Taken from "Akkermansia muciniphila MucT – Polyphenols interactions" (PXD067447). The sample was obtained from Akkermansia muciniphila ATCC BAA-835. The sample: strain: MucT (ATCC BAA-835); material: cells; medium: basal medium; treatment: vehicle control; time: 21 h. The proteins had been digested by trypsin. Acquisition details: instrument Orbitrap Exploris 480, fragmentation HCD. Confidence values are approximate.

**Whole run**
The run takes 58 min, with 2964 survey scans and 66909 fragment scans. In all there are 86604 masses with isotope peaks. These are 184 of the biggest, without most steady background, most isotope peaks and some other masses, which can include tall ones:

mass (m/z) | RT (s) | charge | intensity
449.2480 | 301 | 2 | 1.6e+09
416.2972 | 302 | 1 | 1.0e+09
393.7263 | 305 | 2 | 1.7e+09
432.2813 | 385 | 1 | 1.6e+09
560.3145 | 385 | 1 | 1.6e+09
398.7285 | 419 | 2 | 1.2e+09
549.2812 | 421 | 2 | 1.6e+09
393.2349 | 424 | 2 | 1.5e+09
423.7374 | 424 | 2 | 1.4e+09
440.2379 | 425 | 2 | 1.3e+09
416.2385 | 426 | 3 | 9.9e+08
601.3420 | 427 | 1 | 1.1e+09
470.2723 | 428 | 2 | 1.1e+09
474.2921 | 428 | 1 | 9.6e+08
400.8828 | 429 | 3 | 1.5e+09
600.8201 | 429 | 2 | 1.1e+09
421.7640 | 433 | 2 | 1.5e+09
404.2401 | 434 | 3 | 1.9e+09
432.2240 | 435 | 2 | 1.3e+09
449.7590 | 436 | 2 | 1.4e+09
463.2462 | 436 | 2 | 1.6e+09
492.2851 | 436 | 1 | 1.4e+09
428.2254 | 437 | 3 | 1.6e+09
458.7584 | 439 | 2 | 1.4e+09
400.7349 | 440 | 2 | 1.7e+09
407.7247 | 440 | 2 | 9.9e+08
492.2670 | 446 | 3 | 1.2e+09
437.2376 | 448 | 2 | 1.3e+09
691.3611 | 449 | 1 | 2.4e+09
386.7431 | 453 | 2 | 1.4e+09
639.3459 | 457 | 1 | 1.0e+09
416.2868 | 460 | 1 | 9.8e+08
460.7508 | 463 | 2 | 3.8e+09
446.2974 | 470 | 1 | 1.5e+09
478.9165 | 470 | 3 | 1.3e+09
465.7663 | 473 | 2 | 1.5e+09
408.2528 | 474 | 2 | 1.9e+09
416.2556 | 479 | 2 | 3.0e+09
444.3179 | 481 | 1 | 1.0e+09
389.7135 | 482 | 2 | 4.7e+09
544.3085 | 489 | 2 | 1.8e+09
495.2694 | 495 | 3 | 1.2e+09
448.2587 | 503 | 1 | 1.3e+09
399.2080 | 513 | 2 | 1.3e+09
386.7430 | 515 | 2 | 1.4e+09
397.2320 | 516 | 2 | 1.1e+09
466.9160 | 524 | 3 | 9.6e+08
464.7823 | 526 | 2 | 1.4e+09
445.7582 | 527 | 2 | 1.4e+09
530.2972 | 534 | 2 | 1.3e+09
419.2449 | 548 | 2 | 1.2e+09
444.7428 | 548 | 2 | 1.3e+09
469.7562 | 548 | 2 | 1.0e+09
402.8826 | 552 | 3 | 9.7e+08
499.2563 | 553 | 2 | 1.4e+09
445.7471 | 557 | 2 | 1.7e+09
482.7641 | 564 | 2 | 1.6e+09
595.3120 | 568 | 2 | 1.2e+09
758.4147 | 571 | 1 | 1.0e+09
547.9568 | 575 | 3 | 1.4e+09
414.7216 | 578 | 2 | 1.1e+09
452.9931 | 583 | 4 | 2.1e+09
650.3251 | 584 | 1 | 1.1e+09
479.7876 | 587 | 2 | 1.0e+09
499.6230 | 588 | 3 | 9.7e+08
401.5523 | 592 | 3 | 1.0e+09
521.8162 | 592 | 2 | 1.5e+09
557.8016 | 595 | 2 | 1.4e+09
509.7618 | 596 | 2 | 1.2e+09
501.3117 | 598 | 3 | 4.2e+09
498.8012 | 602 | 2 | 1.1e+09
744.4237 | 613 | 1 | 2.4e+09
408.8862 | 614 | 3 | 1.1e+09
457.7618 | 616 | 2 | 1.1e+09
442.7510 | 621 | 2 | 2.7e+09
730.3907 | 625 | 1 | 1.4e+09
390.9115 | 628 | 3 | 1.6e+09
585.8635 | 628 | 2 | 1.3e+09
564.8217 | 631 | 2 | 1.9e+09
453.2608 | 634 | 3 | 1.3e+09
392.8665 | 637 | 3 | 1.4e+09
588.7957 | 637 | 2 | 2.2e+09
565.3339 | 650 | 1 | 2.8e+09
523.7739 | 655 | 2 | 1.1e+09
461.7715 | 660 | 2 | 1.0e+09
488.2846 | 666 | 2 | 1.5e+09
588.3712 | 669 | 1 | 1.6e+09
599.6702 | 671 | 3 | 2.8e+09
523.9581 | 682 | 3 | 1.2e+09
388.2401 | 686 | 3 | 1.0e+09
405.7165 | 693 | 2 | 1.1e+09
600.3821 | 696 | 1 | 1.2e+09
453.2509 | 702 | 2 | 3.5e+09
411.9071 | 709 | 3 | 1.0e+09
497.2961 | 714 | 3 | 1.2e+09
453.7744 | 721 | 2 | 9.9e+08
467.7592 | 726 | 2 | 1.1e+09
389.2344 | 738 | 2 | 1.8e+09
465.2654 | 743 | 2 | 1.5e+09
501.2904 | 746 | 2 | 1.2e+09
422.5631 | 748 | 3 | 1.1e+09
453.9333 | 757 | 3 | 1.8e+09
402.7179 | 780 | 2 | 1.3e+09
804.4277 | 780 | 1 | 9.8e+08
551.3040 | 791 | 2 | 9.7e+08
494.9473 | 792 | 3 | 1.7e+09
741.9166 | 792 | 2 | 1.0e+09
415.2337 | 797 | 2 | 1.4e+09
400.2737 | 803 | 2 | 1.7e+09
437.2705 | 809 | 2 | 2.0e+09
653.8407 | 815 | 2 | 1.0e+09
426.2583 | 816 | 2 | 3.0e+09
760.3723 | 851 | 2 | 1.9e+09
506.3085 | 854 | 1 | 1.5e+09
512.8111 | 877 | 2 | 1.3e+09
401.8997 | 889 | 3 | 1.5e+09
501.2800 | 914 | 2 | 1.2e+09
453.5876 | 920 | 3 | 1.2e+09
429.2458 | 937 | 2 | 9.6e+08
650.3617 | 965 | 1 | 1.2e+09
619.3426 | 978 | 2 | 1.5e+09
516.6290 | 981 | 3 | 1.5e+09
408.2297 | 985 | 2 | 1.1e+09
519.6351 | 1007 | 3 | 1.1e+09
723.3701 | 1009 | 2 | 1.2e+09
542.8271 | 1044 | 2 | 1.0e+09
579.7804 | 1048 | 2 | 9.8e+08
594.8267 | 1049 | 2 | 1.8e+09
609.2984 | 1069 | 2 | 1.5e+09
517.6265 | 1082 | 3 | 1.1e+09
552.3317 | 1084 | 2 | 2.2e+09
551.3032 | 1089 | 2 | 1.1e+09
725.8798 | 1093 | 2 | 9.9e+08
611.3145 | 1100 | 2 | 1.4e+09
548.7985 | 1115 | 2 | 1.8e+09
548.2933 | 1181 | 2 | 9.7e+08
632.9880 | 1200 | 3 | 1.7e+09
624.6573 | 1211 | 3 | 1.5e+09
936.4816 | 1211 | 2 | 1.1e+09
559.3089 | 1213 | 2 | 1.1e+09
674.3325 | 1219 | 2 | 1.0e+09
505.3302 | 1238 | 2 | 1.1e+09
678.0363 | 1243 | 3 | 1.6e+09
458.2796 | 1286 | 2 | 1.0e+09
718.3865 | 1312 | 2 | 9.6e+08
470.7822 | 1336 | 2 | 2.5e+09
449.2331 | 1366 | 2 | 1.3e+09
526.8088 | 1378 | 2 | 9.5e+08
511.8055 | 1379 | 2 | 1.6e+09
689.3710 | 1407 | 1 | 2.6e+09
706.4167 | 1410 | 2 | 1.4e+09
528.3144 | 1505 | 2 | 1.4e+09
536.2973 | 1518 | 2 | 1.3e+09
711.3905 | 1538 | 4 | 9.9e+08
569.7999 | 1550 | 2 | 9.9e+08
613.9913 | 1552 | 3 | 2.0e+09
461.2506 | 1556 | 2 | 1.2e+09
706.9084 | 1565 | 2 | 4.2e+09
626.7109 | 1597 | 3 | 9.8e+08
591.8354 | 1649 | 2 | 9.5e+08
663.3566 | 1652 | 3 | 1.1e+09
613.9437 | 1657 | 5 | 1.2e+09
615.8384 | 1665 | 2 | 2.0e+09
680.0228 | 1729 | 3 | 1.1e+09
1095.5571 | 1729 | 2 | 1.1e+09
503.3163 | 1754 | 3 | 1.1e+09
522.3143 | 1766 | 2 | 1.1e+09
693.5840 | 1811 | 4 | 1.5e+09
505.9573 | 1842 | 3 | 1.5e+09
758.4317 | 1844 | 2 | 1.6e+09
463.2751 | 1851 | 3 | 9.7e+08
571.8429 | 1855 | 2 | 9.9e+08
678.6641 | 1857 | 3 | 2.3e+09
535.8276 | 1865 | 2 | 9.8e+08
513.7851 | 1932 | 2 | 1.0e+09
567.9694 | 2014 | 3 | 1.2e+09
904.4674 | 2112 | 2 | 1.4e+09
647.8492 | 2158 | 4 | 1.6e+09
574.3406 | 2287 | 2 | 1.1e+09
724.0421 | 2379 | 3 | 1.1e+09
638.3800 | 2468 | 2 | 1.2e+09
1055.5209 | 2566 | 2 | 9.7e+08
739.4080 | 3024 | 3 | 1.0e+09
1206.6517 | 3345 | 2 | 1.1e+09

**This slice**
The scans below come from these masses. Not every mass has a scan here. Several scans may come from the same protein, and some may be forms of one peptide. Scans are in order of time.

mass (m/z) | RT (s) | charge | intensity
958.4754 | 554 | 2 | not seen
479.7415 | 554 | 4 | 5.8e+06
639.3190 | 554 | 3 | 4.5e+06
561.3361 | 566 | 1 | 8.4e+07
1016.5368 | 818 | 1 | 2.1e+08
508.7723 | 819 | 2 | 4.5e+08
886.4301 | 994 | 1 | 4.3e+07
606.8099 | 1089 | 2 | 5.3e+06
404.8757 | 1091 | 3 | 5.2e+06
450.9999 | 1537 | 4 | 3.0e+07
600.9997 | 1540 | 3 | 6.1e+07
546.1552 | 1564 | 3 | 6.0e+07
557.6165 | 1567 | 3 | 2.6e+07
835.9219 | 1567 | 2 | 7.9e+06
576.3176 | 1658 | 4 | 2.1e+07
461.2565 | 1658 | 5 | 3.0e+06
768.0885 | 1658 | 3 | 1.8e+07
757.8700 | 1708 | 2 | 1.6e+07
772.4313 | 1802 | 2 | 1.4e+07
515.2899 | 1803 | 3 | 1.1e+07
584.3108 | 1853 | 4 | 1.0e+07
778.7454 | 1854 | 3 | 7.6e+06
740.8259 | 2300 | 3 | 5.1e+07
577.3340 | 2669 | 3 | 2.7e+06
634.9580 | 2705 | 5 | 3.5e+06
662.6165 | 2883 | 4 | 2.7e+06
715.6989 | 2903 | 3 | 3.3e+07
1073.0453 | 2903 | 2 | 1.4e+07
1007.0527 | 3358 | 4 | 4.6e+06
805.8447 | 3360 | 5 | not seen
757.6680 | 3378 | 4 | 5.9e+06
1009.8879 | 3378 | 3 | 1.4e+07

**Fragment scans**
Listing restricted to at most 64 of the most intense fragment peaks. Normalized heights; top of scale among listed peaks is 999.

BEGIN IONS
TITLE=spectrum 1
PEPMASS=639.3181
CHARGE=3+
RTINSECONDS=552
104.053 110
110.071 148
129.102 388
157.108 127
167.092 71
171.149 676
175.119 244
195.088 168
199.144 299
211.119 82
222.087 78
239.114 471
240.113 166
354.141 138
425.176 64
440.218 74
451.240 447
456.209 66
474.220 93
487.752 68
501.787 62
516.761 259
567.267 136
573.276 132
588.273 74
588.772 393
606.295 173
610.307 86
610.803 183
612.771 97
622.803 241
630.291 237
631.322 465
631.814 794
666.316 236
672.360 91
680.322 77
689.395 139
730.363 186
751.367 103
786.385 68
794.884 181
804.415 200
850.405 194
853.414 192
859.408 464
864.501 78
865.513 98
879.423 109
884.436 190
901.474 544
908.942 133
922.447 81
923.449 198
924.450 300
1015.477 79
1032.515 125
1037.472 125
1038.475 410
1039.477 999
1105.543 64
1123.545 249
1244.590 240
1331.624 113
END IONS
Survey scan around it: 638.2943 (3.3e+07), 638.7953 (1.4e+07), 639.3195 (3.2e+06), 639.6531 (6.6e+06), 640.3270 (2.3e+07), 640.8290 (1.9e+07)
Labelled peaks:
ion	m/z
immonium M	104.053
y1-H2O	157.108
a2	171.149
y1	175.119
b2	199.144
y7(2+)	451.240
internal EEKS	474.220
y8(2+)	516.761
y14(3+)	573.276
y15(3+)	606.295
y10(2+)	622.803
y11(2+)	666.316
b6	672.360
y5	689.395
y12(2+)	730.363
y13(2+)	794.884
y6	804.415
y14-H2O(2+)	850.405
y14(2+)	859.408
b8	884.436
y7	901.474
y15(2+)	908.942
b9	1015.477
y8	1032.515
y10	1244.590
y11	1331.624
Possible identities: {"VVEEKSPDMPDEEKKR": "high"}

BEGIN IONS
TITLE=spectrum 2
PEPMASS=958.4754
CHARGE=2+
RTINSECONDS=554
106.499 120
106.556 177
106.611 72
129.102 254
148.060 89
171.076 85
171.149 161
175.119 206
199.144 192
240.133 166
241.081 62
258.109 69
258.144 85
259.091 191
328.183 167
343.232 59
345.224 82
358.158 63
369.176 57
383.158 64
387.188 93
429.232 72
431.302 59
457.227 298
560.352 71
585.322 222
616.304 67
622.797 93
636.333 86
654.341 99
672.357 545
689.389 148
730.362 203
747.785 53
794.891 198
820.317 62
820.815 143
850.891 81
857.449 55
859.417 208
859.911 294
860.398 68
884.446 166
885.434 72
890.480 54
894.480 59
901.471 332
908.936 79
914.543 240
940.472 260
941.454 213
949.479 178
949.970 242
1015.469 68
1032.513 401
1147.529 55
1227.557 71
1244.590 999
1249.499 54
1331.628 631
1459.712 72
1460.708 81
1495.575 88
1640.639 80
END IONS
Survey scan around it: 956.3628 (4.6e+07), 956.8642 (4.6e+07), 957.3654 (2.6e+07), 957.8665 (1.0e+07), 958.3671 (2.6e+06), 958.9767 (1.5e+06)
Same neutral mass as scan 1, in a different charge state and at about the same time. Shared peaks include scan 1's y8, y10, y10(2+), y11, y12(2+), y13(2+), y14(2+) and y15(2+).
Labelled peaks:
ion	m/z
a2	171.149
y1	175.119
b2	199.144
internal EK-H2O	240.133
internal EE-H2O	241.081
internal EK	258.144
internal EE	259.091
b3	328.183
internal VEE	358.158
internal EEK-H2O	369.176
internal EEK	387.188
a4	429.232
y3	431.302
b4	457.227
y4	560.352
b5	585.322
y10(2+)	622.797
b6-H2O	654.341
b6	672.357
y5	689.389
y12(2+)	730.362
y13(2+)	794.891
y14-NH3(2+)	850.891
y14(2+)	859.417
y14(2+) M+1	859.911
b8	884.446
y7	901.471
y15(2+)	908.936
parent-H2O(2+)	949.479
parent-NH3(2+)	949.970
b9	1015.469
y8	1032.513
y9	1147.529
b11	1227.557
y10	1244.590
y11	1331.628
y12	1459.712
y12 M+1	1460.708
Possible identities: {"VVEEKSPDMPDEEKKR": "high"}

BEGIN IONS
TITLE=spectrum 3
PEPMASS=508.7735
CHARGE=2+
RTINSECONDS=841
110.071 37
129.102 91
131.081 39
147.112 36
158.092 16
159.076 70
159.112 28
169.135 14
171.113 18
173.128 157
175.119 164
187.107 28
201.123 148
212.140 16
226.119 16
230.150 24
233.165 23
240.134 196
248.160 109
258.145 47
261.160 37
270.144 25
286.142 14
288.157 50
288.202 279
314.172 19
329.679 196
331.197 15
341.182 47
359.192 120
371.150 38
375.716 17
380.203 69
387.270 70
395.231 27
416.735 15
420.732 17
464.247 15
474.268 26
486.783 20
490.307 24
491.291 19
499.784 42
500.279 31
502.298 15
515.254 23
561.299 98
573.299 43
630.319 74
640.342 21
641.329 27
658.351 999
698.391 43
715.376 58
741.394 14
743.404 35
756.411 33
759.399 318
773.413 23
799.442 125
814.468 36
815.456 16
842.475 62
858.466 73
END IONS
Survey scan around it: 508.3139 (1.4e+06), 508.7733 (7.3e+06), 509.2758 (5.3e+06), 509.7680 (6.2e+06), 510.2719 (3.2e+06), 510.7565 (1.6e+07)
Labelled peaks:
ion	m/z
a2	131.081
y1-NH3	158.092
b2	159.076
internal SV-CO	159.112
internal VT-CO	173.128
y1	175.119
internal SV	187.107
internal VT	201.123
a3	230.150
b3-H2O	240.134
b3	258.145
internal SVT-H2O	270.144
internal TPS	286.142
internal SVT	288.157
y2	288.202
y6(2+)	329.679
a4	331.197
b4-H2O	341.182
b4	359.192
y7(2+)	380.203
y8-H2O(2+)	420.732
y9-H2O(2+)	464.247
y4	474.268
y5	561.299
y6-H2O	640.342
y6-NH3	641.329
y6	658.351
y7-H2O	741.394
y7	759.399
y8	858.466
Possible identities: {"ASVTPSADLR": "high"}

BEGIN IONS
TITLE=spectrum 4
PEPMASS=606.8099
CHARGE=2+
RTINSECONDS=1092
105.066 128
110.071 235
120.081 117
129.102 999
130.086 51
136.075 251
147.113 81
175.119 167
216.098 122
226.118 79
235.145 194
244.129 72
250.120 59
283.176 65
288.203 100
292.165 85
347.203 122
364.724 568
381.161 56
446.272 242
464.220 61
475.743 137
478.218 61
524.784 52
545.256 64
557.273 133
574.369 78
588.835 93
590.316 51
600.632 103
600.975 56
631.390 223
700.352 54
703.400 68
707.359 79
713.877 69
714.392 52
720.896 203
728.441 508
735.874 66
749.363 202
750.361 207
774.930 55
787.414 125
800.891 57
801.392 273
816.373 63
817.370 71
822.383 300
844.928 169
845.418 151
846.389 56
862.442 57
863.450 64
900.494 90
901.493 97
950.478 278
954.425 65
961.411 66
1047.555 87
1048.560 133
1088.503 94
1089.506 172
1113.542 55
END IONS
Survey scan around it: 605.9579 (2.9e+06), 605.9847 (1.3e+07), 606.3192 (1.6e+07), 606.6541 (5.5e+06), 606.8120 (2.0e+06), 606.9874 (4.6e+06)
Labelled peaks:
ion	m/z
y1-H2O	129.102
y1-NH3	130.086
immonium Y	136.075
y1	147.113
a2	235.145
y2	250.120
y3	381.161
y8(2+)	475.743
y9(2+)	557.273
y6	707.359
y7	822.383
y8	950.478
y9	1113.542
Possible identities: {"VYKDVNLMCK": "high"}
Apparently also in the isolation window: KDFSYKFGDPGKVTAR (3+, m/z 605.99): y1 175.119, b2 244.129, y3 347.203, y4 446.272, y5 574.369, y6 631.390, y7 728.441, y9 900.494, y10 1047.555, b9 1088.503

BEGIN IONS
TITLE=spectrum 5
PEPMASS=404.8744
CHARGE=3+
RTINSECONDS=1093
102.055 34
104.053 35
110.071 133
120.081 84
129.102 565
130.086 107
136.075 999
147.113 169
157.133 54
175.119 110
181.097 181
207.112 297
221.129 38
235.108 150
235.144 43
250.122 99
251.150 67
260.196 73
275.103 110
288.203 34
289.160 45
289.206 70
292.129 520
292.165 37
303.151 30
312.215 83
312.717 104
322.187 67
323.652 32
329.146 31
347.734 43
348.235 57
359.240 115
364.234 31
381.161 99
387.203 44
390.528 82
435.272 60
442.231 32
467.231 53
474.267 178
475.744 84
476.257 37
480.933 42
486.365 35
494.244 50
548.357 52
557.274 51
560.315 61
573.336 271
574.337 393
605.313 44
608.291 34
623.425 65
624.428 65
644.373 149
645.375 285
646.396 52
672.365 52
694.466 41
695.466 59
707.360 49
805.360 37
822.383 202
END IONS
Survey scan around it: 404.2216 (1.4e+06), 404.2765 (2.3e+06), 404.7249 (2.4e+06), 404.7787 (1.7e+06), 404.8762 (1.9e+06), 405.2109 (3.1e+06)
Same neutral mass as scan 4, in a different charge state and at about the same time. Recurring here: scan 4's y1, y2, y3, y6, y7, y8(2+) and y9(2+).
Labelled peaks:
ion	m/z
immonium M	104.053
y1-H2O	129.102
y1-NH3	130.086
immonium Y	136.075
y1	147.113
a2	235.144
y2	250.122
internal DVN	329.146
y3	381.161
internal DVNL	442.231
y8-NH3(2+)	467.231
y8(2+)	475.744
y4	494.244
y9(2+)	557.274
y5	608.291
y6	707.360
y7-NH3	805.360
y7	822.383
Possible identities: {"VYKDVNLMCK": "high"}
Apparently also in the isolation window: YAVDALR (2+, m/z 404.22): y1 175.119, b2 235.108, y2 288.203, y3 359.240, y4 474.267, y5 573.336, y6 644.373

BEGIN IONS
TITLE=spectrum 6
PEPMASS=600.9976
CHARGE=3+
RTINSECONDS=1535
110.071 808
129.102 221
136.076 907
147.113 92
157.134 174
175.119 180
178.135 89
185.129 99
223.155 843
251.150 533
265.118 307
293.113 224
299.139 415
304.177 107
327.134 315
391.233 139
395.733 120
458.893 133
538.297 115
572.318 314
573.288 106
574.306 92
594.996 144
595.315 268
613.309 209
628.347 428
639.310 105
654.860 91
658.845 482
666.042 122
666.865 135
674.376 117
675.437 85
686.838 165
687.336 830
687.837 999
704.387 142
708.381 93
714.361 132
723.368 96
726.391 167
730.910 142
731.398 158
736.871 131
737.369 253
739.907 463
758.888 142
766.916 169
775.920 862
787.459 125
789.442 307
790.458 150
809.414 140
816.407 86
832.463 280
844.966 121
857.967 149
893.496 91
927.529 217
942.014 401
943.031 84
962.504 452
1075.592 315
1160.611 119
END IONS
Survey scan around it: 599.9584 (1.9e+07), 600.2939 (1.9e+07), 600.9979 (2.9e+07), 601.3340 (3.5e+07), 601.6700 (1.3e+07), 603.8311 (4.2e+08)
Labelled peaks:
ion	m/z
immonium H	110.071
y1-H2O	129.102
y1	147.113
a2	223.155
b2	251.150
b3-H2O	304.177
y3	391.233
y6(2+)	395.733
y9(2+)	538.297
parent-H2O(3+)	594.996
parent-NH3(3+)	595.315
b6	613.309
y12(2+)	666.865
y5	675.437
b7-H2O	708.381
b7	726.391
y13-H2O(2+)	731.398
y14-H2O(2+)	766.916
y14(2+)	775.920
y6	790.458
y15(2+)	832.463
y8	962.504
y9	1075.592
Possible identities: {"HIAFGSILGDDRKPFK": "high"}

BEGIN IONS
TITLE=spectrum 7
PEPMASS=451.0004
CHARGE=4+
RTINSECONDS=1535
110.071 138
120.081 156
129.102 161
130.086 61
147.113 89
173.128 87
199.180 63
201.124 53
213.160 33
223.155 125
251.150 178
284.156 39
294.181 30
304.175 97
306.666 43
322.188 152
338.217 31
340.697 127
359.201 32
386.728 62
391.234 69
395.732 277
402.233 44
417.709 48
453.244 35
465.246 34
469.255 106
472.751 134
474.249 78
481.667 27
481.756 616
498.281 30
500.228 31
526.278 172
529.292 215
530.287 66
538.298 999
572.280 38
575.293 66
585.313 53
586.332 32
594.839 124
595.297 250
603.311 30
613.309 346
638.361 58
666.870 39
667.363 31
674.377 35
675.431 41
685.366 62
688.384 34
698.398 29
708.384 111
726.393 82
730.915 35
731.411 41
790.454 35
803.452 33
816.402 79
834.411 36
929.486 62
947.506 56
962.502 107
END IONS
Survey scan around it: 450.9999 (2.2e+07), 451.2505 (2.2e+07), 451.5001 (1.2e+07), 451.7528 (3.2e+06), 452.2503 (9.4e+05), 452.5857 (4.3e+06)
The same neutral mass as scan 6, in a different charge state and at about the same time. Recurring here: that scan's y1, y3, y5, y6, y6(2+), y8, y9(2+) and y12(2+).
Labelled peaks:
ion	m/z
immonium H	110.071
immonium F	120.081
y1-H2O	129.102
y1-NH3	130.086
y1	147.113
internal SI-CO	173.128
internal SI	201.124
a2	223.155
b2	251.150
y2	294.181
b3-H2O	304.175
b3	322.188
y5(2+)	338.217
y9(3+)	359.201
y6-H2O(2+)	386.728
y3	391.234
y6(2+)	395.732
y7(2+)	453.244
b4	469.255
y8-H2O(2+)	472.751
y8(2+)	481.756
a5	498.281
b5	526.278
y9-H2O(2+)	529.292
y9(2+)	538.298
a6	585.313
y10-NH3(2+)	586.332
y10(2+)	594.839
b6-H2O	595.297
b6	613.309
y11(2+)	638.361
y12(2+)	666.870
y5	675.431
a7	698.398
b7-H2O	708.384
b7	726.393
y6	790.454
y8	962.502
Possible identities: {"HIAFGSILGDDRKPFK": "high"}

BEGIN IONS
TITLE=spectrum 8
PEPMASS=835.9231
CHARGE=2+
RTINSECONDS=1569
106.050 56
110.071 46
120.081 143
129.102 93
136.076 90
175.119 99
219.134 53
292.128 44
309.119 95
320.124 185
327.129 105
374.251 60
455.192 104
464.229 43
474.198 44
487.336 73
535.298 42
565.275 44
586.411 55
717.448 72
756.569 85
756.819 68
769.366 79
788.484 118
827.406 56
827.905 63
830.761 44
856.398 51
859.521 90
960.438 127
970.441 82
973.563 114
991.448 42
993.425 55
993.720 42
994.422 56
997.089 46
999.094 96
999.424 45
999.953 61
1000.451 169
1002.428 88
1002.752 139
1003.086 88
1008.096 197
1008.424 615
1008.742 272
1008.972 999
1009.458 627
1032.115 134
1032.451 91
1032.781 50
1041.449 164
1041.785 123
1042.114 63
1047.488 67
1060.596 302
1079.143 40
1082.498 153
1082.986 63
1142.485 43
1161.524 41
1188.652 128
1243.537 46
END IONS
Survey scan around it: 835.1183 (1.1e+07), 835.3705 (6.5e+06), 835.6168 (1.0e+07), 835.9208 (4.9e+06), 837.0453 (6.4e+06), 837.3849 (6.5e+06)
Labelled peaks:
ion	m/z
immonium F	120.081
immonium Y	136.076
y1	175.119
a3	292.128
b3	320.124
y3	374.251
y4	487.336
y5	586.411
y6	717.448
y7	788.484
parent-NH3(2+)	827.406
parent-NH3(2+) M+1	827.905
y8	859.521
y9	973.563
y10	1060.596
y11	1188.652
Possible identities: {"FGDYQSNAAMVLAKR": "high"}
Apparently also in the isolation window: EGGTFPGGGRYSVTGDNSGFTGTMR (3+, m/z 836.71): y4 464.229, y5 565.275, y7 769.366, y8 856.398, y9 970.441, y11 1142.485, y12 1243.537

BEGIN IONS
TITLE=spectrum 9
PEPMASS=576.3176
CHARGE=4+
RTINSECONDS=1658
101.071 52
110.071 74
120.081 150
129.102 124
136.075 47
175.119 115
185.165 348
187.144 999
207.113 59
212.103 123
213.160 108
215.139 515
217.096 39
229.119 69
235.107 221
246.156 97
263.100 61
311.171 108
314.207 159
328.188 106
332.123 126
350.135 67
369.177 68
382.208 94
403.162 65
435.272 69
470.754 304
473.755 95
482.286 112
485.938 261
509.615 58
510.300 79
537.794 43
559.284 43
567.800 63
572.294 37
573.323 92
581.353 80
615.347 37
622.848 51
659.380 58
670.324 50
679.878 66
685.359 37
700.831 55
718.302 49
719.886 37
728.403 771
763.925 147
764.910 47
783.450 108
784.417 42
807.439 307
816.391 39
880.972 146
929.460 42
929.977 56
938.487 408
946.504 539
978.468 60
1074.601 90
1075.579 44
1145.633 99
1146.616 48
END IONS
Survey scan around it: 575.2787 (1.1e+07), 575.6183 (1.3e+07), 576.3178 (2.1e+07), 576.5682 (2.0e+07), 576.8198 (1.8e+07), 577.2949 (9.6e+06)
Labelled peaks:
ion	m/z
immonium H	110.071
immonium F	120.081
y1	175.119
internal IV-CO	185.165
a2	187.144
internal FS-CO	207.113
internal PN	212.103
internal IV	213.160
b2	215.139
internal FS-H2O	217.096
internal ID	229.119
internal FS	235.107
internal DF	263.100
internal PNV	311.171
b3	314.207
internal VID	328.188
internal DFS-H2O	332.123
internal DFS	350.135
internal APNV	382.208
y8(2+)	473.755
y4	482.286
y13(3+)	485.938
y14(3+)	509.615
internal PNVAK	510.300
y10(2+)	573.323
y5	581.353
y12(2+)	679.878
y13-NH3(2+)	719.886
y13(2+)	728.403
y14(2+)	763.925
b15-NH3(2+)	784.417
y15(2+)	807.439
y16(2+)	880.972
y17-NH3(2+)	929.977
y17(2+)	938.487
y8	946.504
y9	1074.601
y10	1145.633
Possible identities: {"TIVIDFSAPNVAKPMHVGHIR": "high"}

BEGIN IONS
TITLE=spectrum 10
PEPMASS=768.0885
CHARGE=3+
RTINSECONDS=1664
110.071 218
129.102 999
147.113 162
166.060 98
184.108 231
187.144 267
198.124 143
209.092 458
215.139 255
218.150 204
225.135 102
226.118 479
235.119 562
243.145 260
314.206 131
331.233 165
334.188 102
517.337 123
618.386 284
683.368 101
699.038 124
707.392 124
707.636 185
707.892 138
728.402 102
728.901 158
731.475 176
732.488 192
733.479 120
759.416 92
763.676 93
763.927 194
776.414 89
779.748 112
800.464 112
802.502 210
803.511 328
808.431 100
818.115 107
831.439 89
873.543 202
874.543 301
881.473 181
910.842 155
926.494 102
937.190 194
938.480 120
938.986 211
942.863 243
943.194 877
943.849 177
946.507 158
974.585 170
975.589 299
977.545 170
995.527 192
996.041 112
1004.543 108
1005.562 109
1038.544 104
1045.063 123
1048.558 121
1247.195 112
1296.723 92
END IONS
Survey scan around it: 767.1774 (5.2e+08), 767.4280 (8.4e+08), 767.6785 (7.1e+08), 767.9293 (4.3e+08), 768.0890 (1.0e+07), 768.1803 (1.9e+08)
The same neutral mass as scan 9, at another charge and at about the same time. Shared peaks include scan 9's b2, b3, y8, y13(2+), y14(2+) and y17(2+).
Labelled peaks:
ion	m/z
immonium H	110.071
a2	187.144
b2	215.139
b3	314.206
y13(2+)	728.402
y13(2+) M+1	728.901
y14(2+)	763.927
b7	776.414
b9-H2O	926.494
y17(2+)	938.480
y17(2+) M+1	938.986
y8	946.507
Possible identities: {"TIVIDFSAPNVAKPMHVGHIR": "fairly high"}
Apparently also in the isolation window: NKPHVNVGTIGHVDHGKTSLTAAITSVLAK (4+, m/z 767.18): y1 147.113, y2 218.150, b2 243.145, y3 331.233, y8 802.502, y9 873.543, y10 974.585

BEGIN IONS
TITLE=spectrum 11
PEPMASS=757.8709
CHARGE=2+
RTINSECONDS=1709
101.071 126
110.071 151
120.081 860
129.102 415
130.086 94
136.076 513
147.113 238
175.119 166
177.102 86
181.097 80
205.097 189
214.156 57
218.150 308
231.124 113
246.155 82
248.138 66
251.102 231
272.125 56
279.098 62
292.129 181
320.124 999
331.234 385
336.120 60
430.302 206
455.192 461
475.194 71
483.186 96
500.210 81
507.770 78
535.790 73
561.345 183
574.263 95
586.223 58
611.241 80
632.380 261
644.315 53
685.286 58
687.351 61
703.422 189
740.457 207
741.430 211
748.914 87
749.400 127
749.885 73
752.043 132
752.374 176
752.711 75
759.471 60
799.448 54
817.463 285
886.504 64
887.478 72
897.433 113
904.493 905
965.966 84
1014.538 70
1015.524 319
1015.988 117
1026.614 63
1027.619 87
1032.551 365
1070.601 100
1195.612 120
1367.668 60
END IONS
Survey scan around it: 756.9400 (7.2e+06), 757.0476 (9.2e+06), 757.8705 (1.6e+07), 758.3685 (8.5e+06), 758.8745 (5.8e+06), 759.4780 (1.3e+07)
Compared with scan 8, the neutral mass is about 156.10 Da lighter. The peaks in common include scan 8's b3. Moved by the same mass: that scan's y3 to 218.150 (y2 here), y4 to 331.234 (y3 here), y5 to 430.302 (y4 here), y6 to 561.345 (y5 here), y7 to 632.380 (y6 here).
Labelled peaks:
ion	m/z
immonium Q	101.071
immonium F	120.081
y1-H2O	129.102
y1-NH3	130.086
immonium Y	136.076
y1	147.113
a2	177.102
b2	205.097
y2	218.150
internal DY-CO	251.102
internal DY	279.098
a3	292.129
b3	320.124
y3	331.234
internal GDY	336.120
y4	430.302
a4	455.192
b4	483.186
y10-H2O(2+)	507.770
y5	561.345
b5	611.241
y6	632.380
y7	703.422
y8	817.463
y9	904.493
y10-H2O	1014.538
y10-NH3	1015.524
y10	1032.551
y11	1195.612
y13	1367.668
Possible identities: {"FGDYQSNAAMVLAK": "high"}

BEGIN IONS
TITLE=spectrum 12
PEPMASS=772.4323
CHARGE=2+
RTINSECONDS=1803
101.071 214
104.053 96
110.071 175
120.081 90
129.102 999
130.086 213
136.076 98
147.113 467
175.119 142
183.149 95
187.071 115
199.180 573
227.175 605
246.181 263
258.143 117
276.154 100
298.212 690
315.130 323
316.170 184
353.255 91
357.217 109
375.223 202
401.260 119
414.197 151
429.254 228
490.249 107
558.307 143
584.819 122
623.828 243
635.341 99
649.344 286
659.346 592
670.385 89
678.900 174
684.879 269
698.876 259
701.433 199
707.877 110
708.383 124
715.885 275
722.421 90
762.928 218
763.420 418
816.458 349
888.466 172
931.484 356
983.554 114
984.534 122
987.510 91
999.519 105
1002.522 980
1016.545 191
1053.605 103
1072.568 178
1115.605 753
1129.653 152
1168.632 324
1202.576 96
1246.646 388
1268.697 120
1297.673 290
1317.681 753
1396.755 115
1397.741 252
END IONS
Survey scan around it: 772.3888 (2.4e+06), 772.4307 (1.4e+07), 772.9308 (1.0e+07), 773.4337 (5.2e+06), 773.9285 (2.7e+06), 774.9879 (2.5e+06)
Labelled peaks:
ion	m/z
immonium M	104.053
y1-H2O	129.102
y1-NH3	130.086
y1	147.113
internal AD	187.071
a2	199.180
b2	227.175
y2-H2O	258.143
y2	276.154
b3	298.212
internal LAM	316.170
y3-H2O	357.217
y3	375.223
a4	401.260
b4	429.254
y10(2+)	558.307
y11(2+)	623.828
y12(2+)	659.346
y6	701.433
y13(2+)	715.885
parent-H2O(2+)	763.420
y7	816.458
y8	931.484
y9	1002.522
y10	1115.605
y11	1246.646
b12	1268.697
y12	1317.681
b13	1397.741
Possible identities: {"LLAMLADDRLGVEK": "high"}

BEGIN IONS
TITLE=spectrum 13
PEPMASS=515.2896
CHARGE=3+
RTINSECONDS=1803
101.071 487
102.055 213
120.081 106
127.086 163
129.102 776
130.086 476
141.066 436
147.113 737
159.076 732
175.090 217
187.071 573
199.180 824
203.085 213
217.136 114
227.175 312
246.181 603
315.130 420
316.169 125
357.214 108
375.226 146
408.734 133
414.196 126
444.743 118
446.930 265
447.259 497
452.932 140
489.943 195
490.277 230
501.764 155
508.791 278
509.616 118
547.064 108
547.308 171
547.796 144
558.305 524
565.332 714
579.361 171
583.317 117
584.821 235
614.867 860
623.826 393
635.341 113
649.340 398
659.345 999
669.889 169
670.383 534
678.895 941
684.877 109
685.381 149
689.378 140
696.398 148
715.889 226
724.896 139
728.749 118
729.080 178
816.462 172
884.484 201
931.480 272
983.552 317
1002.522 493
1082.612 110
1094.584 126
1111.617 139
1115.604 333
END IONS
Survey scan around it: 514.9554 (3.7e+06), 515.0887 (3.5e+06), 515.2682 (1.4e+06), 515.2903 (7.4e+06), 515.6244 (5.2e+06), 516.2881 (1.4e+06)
The same neutral mass as scan 12, at another charge and at about the same time. The peaks in common include that scan's y7, y8, y9, y10, y10(2+), y11(2+), y12(2+) and y13(2+).
Labelled peaks:
ion	m/z
immonium E	102.055
y1-H2O	129.102
y1-NH3	130.086
y1	147.113
a2	199.180
b2	227.175
internal LAM	316.169
y3-H2O	357.214
y3	375.226
y7(2+)	408.734
y9(2+)	501.764
parent-NH3(3+)	509.616
y10(2+)	558.305
y11(2+)	623.826
y12(2+)	659.345
y13(2+)	715.889
y7	816.462
y8	931.480
y9	1002.522
y10	1115.604
Possible identities: {"LLAMLADDRLGVEK": "fairly high"}

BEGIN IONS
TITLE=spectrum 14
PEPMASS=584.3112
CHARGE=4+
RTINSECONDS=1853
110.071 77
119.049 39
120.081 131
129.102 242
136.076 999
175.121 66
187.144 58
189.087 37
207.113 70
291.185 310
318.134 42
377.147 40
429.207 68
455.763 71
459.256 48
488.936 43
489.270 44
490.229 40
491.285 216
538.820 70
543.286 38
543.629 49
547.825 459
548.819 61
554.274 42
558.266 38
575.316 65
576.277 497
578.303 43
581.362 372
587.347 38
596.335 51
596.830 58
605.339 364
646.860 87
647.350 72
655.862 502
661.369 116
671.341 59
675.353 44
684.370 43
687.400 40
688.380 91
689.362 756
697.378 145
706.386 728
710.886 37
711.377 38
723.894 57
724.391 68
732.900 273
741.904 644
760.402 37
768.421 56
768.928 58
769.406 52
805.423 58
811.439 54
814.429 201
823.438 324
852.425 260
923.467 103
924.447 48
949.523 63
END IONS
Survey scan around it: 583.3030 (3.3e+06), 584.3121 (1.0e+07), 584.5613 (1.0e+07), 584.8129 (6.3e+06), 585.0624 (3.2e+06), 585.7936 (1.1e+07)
Labelled peaks:
ion	m/z
immonium H	110.071
immonium F	120.081
immonium Y	136.076
y1	175.121
y4(2+)	291.185
internal DGGF	377.147
b5	429.207
y7(2+)	455.763
y8(2+)	491.285
y9-H2O(2+)	538.820
y9(2+)	547.825
b11-H2O(2+)	554.274
b6-H2O	558.266
b6	576.277
y4	581.362
y10-H2O(2+)	596.335
y10-NH3(2+)	596.830
y10(2+)	605.339
y11-H2O(2+)	646.860
y11-NH3(2+)	647.350
y11(2+)	655.862
a7	661.369
b7	689.362
y12-H2O(2+)	697.378
y12(2+)	706.386
y13-H2O(2+)	732.900
y13(2+)	741.904
y14-H2O(2+)	814.429
y14(2+)	823.438
b8	852.425
b9	923.467
Possible identities: {"KADGGFLYATTDLATLDHRIR": "high"}

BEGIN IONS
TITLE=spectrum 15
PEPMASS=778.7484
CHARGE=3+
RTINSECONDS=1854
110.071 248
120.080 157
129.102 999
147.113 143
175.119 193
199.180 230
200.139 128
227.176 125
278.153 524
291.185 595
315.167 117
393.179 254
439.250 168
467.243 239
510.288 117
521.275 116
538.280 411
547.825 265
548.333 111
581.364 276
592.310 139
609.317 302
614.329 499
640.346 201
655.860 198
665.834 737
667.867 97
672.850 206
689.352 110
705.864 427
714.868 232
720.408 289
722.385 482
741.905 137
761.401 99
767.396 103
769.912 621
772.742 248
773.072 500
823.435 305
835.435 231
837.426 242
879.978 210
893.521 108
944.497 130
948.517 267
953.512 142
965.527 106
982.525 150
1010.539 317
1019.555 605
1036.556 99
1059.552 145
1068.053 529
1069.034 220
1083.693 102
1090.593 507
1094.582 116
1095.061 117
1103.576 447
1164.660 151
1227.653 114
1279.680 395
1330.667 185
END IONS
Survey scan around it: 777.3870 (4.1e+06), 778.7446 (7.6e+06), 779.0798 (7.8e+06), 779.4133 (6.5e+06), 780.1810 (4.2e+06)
The same neutral mass as scan 14, in a different charge state and at about the same time. The peaks in common include scan 14's y1, y4, y4(2+), y9(2+), y11(2+), y13(2+) and y14(2+).
Labelled peaks:
ion	m/z
immonium H	110.071
immonium F	120.080
y1	175.119
b2	200.139
y4(2+)	291.185
b3	315.167
y9(2+)	547.825
y4	581.364
y11(2+)	655.860
y13(2+)	741.905
parent-H2O(3+)	772.742
parent-NH3(3+)	773.072
y14(2+)	823.435
y15(2+)	879.978
y16-H2O(2+)	944.497
y16(2+)	953.512
y18(2+)	1010.539
y19(2+)	1068.053
y20-NH3(2+)	1095.061
y20(2+)	1103.576
Possible identities: {"KADGGFLYATTDLATLDHRIR": "high"}

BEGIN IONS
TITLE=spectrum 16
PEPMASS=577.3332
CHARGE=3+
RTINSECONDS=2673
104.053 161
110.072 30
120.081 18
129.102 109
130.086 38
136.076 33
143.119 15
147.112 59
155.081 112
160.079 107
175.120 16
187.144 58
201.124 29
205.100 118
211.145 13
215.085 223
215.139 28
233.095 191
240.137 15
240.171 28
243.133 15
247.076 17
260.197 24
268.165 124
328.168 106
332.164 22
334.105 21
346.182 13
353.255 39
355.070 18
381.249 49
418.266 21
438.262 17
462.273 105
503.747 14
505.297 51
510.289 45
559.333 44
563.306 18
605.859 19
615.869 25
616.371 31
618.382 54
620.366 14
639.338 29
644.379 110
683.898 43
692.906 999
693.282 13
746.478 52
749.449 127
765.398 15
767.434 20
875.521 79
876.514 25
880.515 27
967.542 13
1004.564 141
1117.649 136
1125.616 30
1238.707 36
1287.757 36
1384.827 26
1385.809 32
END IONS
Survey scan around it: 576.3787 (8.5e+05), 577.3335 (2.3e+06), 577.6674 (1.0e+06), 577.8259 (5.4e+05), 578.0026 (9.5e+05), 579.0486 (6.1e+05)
Labelled peaks:
ion	m/z
immonium M	104.053
y1-H2O	129.102
y1-NH3	130.086
y1	147.112
internal PG	155.081
internal TI-CO	187.144
y4-NH3(2+)	201.124
a2	205.100
internal IP	211.145
b2-H2O	215.085
internal TI	215.139
b2	233.095
internal LE	243.133
y2	260.197
internal IPG	268.165
b3-H2O	328.168
b3	346.182
internal IPGI	381.249
y4	418.266
y8(2+)	438.262
y13(3+)	462.273
y5	505.297
internal PGILE	510.289
y10(2+)	559.333
y11(2+)	615.869
y11(2+) M+1	616.371
y6	618.382
internal PGILEE	639.338
y12(2+)	644.379
y13-H2O(2+)	683.898
y13(2+)	692.906
y7	746.478
y14(2+)	749.449
y8	875.521
y9	1004.564
y10	1117.649
y12	1287.757
Possible identities: {"MTIPGILEEKLSSALK": "high"}

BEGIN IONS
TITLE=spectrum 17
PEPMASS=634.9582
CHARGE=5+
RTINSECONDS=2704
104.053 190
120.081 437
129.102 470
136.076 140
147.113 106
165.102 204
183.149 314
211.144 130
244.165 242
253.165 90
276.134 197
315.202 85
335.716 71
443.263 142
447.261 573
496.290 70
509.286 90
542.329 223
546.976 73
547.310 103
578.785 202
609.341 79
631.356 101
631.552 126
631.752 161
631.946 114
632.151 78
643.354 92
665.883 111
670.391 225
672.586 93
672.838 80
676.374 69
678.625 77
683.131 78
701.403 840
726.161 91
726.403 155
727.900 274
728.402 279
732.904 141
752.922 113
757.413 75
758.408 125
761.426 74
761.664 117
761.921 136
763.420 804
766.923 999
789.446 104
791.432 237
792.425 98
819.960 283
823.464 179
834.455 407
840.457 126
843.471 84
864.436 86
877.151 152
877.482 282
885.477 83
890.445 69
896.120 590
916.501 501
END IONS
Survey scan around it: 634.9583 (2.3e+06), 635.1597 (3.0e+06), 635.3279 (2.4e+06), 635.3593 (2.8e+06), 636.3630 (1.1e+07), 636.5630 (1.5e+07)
Labelled peaks:
ion	m/z
immonium M	104.053
immonium F	120.081
y1-H2O	129.102
immonium Y	136.076
y1	147.113
y2	244.165
b2-NH3	253.165
y3	315.202
y6(2+)	335.716
y4	443.263
y12(3+)	447.261
b4	496.290
y14(3+)	509.286
y5	542.329
y15(3+)	546.976
y15(3+) M+1	547.310
b10(2+)	609.341
parent-H2O(5+)	631.356
parent-NH3(5+)	631.552
parent-NH3(5+) M+1	631.752
b5	643.354
b11(2+)	665.883
y12(2+)	670.391
b12(2+)	701.403
y13(2+)	727.900
y13(2+) M+1	728.402
b20(3+)	758.408
y14(2+)	763.420
b13(2+)	766.923
b21(3+)	791.432
y15(2+)	819.960
b14(2+)	823.464
b22(3+)	834.455
y23(3+)	843.471
b23(3+)	877.151
b23(3+) M+1	877.482
y16(2+)	885.477
b16(2+)	916.501
Possible identities: {"IRPEFYAARLLAMLADDRLGVEKVQAPK": "high"}

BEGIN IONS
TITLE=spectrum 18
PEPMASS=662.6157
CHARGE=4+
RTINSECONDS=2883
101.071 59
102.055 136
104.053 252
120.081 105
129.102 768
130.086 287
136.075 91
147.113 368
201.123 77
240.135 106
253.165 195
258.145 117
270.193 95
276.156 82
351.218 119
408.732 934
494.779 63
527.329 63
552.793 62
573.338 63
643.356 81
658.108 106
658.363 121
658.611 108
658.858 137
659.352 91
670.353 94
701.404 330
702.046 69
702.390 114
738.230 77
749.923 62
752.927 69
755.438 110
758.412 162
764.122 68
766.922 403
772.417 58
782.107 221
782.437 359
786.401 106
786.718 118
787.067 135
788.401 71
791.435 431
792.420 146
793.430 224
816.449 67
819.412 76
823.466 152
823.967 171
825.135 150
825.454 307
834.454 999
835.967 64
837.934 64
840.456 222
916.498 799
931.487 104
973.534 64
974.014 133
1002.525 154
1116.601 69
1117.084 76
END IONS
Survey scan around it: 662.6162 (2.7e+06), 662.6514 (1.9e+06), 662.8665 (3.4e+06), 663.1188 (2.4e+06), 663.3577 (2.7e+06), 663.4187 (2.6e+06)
Against scan 17, this peptide measures about 523.32 Da lighter. The peaks in common include scan 17's b12(2+), b13(2+), b14(2+), b16(2+), b20(3+), b21(3+), b22(3+) and y1. Shifted by that mass, divided by the ion's charge: scan 17's y12(2+) to 408.732 (y7(2+) here).
Labelled peaks:
ion	m/z
immonium E	102.055
immonium M	104.053
immonium F	120.081
y1-H2O	129.102
y1-NH3	130.086
immonium Y	136.075
y1	147.113
b4-NH3(2+)	240.135
b2-NH3	253.165
y2-H2O	258.145
b2	270.193
y2	276.156
y6(2+)	351.218
y7(2+)	408.732
b5	643.356
parent-H2O(4+)	658.108
parent-NH3(4+)	658.363
parent-NH3(4+) M+1	658.611
parent-NH3(4+) M+2	658.858
y12(2+)	659.352
b12(2+)	701.404
b20(3+)	758.412
b13(2+)	766.922
b6-H2O	788.401
b21(3+)	791.435
y21(3+)	793.430
y7	816.449
b14(2+)	823.466
b14(2+) M+1	823.967
b22(3+)	834.454
b16(2+)	916.498
y8	931.487
b17(2+)	974.014
y9	1002.525
Possible identities: {"IRPEFYAARLLAMLADDRLGVEK": "high"}

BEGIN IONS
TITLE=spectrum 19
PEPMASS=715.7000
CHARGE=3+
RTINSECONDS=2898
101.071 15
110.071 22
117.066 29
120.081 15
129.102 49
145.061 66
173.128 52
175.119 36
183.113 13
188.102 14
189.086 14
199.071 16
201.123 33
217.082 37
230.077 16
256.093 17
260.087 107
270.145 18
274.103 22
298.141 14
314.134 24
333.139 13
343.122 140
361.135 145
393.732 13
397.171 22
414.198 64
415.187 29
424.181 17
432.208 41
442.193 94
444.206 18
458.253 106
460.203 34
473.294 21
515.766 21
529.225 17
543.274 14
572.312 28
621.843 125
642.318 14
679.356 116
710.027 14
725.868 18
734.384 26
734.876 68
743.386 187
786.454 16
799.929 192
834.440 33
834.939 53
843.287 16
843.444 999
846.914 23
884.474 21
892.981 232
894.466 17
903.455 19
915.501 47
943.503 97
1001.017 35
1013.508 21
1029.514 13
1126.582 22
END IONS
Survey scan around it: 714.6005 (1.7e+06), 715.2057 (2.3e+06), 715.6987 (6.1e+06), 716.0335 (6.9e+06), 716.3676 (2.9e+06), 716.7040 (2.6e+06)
Labelled peaks:
ion	m/z
immonium Q	101.071
a2	117.066
b2	145.061
internal TV-CO	173.128
y1	175.119
internal TV-H2O	183.113
internal DT-CO	189.086
internal DT-H2O	199.071
internal TV	201.123
internal DT	217.082
internal GDT-H2O	256.093
b3	260.087
internal GDT	274.103
a4	333.139
b4-H2O	343.122
b4	361.135
y7(2+)	393.732
a5	432.208
b5-H2O	442.193
internal SLQD	444.206
y8(2+)	458.253
b5	460.203
y4	473.294
y9(2+)	515.766
b6-H2O	529.225
y10(2+)	572.312
y11(2+)	621.843
y12(2+)	679.356
parent-NH3(3+)	710.027
y13-H2O(2+)	734.384
y13-NH3(2+)	734.876
y13(2+)	743.386
y7	786.454
y14(2+)	799.929
y15-H2O(2+)	834.440
y15-H2O(2+) M+1	834.939
y15(2+)	843.444
y16(2+)	892.981
y8	915.501
y17(2+)	943.503
y18(2+)	1001.017
y9-NH3	1013.508
y10-NH3	1126.582
Possible identities: {"SGDTVSLQDVLDEAIERAAR": "high"}

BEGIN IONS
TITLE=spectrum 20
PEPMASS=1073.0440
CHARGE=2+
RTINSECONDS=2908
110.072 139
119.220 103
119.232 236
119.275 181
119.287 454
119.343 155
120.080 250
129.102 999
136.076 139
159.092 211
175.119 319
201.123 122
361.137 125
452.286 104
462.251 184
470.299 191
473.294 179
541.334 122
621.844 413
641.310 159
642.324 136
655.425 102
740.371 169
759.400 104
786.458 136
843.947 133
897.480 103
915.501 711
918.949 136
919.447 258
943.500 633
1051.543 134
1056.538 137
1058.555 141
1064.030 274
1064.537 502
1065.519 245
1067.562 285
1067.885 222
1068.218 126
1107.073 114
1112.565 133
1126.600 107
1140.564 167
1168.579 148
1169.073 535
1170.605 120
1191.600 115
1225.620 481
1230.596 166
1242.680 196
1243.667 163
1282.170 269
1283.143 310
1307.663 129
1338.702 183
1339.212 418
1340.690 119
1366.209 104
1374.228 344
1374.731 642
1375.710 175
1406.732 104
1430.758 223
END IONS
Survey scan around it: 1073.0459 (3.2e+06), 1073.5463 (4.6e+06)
The same neutral mass as scan 19, at another charge and at about the same time. The peaks in common include that scan's b4, y1, y4, y7, y8, y11(2+) and y17(2+).
Labelled peaks:
ion	m/z
y1	175.119
b4	361.137
y4	473.294
y11(2+)	621.844
y7	786.458
y8	915.501
y17(2+)	943.500
parent-H2O(2+)	1064.030
parent-NH3(2+)	1064.537
b12	1230.596
y11	1242.680
y12-NH3	1340.690
Possible identities: {"SGDTVSLQDVLDEAIERAAR": "fairly high"}

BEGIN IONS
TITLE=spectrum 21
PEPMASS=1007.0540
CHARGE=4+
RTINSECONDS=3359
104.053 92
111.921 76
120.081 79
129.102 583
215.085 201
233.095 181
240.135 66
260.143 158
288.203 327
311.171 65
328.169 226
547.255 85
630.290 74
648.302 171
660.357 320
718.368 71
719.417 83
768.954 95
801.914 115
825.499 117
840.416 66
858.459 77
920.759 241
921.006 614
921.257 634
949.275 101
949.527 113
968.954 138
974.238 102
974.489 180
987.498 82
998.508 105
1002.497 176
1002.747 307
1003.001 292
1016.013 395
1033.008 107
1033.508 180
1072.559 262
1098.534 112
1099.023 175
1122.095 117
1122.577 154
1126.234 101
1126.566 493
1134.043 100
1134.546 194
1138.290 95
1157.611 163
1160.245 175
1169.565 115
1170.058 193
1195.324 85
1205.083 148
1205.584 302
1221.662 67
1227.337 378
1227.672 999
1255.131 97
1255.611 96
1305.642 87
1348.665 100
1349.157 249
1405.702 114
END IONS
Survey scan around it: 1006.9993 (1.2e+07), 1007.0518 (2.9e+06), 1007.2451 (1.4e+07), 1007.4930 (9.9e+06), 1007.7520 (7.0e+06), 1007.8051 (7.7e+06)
Labelled peaks:
ion	m/z
immonium M	104.053
immonium F	120.081
b2-H2O	215.085
b2	233.095
y2	288.203
b3-H2O	328.169
y12(2+)	660.357
y15(2+)	801.914
y8	858.459
y35(4+)	920.759
y35(4+) M+1	921.006
y35(4+) M+2	921.257
y18(2+)	987.498
y10-H2O	998.508
y19(2+)	1016.013
y20(2+)	1072.559
y21(2+)	1122.095
y32(3+)	1138.290
y22(2+)	1157.611
y23(2+)	1221.662
y35(3+)	1227.337
y35(3+) M+1	1227.672
Possible identities: {"MTIPGILEEKLSSALKAVLGEELPADFRASVTPSADLR": "fairly high"}

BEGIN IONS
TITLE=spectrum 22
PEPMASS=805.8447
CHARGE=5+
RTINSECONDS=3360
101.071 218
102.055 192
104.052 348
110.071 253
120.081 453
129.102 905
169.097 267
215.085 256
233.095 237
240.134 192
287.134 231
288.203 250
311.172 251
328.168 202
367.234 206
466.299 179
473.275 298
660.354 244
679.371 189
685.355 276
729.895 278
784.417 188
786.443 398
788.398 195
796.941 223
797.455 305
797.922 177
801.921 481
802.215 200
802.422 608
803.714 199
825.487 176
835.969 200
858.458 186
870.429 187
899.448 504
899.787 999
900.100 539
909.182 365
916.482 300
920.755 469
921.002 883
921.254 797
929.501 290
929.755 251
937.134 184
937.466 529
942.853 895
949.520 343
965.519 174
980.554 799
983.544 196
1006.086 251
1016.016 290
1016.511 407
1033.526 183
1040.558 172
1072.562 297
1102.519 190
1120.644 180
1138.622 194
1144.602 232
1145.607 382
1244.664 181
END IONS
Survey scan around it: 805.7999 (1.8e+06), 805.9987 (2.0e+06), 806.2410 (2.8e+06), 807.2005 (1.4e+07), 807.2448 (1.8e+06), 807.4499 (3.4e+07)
The same neutral mass as scan 21, at another charge and at about the same time. Recurring here: scan 21's b2, y2, y8, y12(2+), y15(2+), y19(2+) and y20(2+).
Labelled peaks:
ion	m/z
immonium E	102.055
immonium M	104.052
immonium F	120.081
b2-H2O	215.085
b2	233.095
y2	288.203
b3-H2O	328.168
y12(2+)	660.354
y15(2+)	801.921
parent-NH3(5+)	802.422
y8	858.458
y19(2+)	1016.016
y19(2+) M+1	1016.511
y20(2+)	1072.562
Possible identities: {"MTIPGILEEKLSSALKAVLGEELPADFRASVTPSADLR": "low"}

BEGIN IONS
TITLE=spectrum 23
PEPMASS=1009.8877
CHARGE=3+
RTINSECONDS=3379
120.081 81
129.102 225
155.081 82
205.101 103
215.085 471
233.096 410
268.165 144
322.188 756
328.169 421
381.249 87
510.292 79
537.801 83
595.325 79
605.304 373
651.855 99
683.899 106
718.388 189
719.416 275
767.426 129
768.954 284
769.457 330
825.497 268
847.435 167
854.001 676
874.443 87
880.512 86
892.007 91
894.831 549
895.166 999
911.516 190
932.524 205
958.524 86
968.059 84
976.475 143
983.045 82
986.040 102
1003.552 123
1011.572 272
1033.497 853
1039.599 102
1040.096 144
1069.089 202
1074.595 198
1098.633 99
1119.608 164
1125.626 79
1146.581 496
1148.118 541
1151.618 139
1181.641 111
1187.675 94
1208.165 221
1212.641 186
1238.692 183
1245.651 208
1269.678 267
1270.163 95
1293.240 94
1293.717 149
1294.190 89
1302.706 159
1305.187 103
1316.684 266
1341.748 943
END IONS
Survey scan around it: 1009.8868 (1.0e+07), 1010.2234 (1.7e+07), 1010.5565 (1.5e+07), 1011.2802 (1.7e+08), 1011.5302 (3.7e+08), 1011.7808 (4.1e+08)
Compared with scan 16, the neutral mass is about 1297.66 Da heavier. The peaks in common include scan 16's b2. Moved by the same mass, divided by the ion's charge: that scan's y10(2+) to 1208.165 (y22(2+) here), y13(2+) to 1341.748 (y25(2+) here), y13(3+) to 894.831 (y25(3+) here).
Labelled peaks:
ion	m/z
immonium F	120.081
internal PG	155.081
a2	205.101
b2-H2O	215.085
b2	233.096
internal IPG	268.165
y2	322.188
b3-H2O	328.169
internal IPGI	381.249
internal PGILE	510.292
b6-H2O	595.325
y5	605.304
y6	718.388
y7	847.435
b17(2+)	892.007
y25(3+)	894.831
y25(3+) M+1	895.166
y26(3+)	932.524
y18(2+)	958.524
y8	976.475
y9	1033.497
y10	1146.581
y21(2+)	1151.618
y22(2+)	1208.165
y11	1245.651
y12	1316.684
y25(2+)	1341.748
Possible identities: {"MTIPGILEEKLSSALKAVLGEELPADFR": "high"}

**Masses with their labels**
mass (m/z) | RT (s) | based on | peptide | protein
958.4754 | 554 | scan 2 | VVEEKSPDMPDEEKKR | argS
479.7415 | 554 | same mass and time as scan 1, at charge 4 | VVEEKSPDMPDEEKKR | argS
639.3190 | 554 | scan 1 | VVEEKSPDMPDEEKKR | argS
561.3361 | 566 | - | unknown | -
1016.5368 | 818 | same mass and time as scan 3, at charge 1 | ASVTPSADLR | argS
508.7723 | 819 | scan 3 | ASVTPSADLR | argS
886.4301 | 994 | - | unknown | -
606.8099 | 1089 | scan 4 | VYKDVNLMCK | argS
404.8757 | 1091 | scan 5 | VYKDVNLMCK | argS
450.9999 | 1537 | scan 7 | HIAFGSILGDDRKPFK | argS
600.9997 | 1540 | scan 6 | HIAFGSILGDDRKPFK | argS
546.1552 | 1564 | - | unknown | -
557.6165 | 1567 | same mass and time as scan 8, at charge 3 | FGDYQSNAAMVLAKR | argS
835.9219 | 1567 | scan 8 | FGDYQSNAAMVLAKR | argS
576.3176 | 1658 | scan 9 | TIVIDFSAPNVAKPMHVGHIR | argS
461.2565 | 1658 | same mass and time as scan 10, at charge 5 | TIVIDFSAPNVAKPMHVGHIR | argS
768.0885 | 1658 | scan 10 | TIVIDFSAPNVAKPMHVGHIR | argS
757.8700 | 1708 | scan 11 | FGDYQSNAAMVLAK | argS
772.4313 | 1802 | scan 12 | LLAMLADDRLGVEK | argS
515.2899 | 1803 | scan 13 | LLAMLADDRLGVEK | argS
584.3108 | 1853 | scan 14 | KADGGFLYATTDLATLDHRIR | argS
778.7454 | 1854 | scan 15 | KADGGFLYATTDLATLDHRIR | argS
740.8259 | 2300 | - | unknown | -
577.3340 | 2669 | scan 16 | MTIPGILEEKLSSALK | argS
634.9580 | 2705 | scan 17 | IRPEFYAARLLAMLADDRLGVEKVQAPK | argS
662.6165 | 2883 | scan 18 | IRPEFYAARLLAMLADDRLGVEK | argS
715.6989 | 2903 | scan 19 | SGDTVSLQDVLDEAIERAAR | argS
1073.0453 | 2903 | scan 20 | SGDTVSLQDVLDEAIERAAR | argS
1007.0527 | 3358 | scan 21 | MTIPGILEEKLSSALKAVLGEELPADFRASVTPSADLR | argS
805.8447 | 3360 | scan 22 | MTIPGILEEKLSSALKAVLGEELPADFRASVTPSADLR (uncertain) | argS, if the peptide is right
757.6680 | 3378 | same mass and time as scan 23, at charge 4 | MTIPGILEEKLSSALKAVLGEELPADFR | argS
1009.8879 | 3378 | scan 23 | MTIPGILEEKLSSALKAVLGEELPADFR | argS

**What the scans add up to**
- Scans 1, 2, 3, 4, 5, 6, 7, 8, 9, 10, 11, 12, 13, 14, 15, 16, 17, 18, 19, 20, 21 and 23: 15 peptides of Arginine--tRNA ligase (argS, B2UPU8). These scans cover residues 1-53, 89-137, 196-205, 319-339, 376-391 and 394-429 of its 585 residues. Scan 22 may belong here too.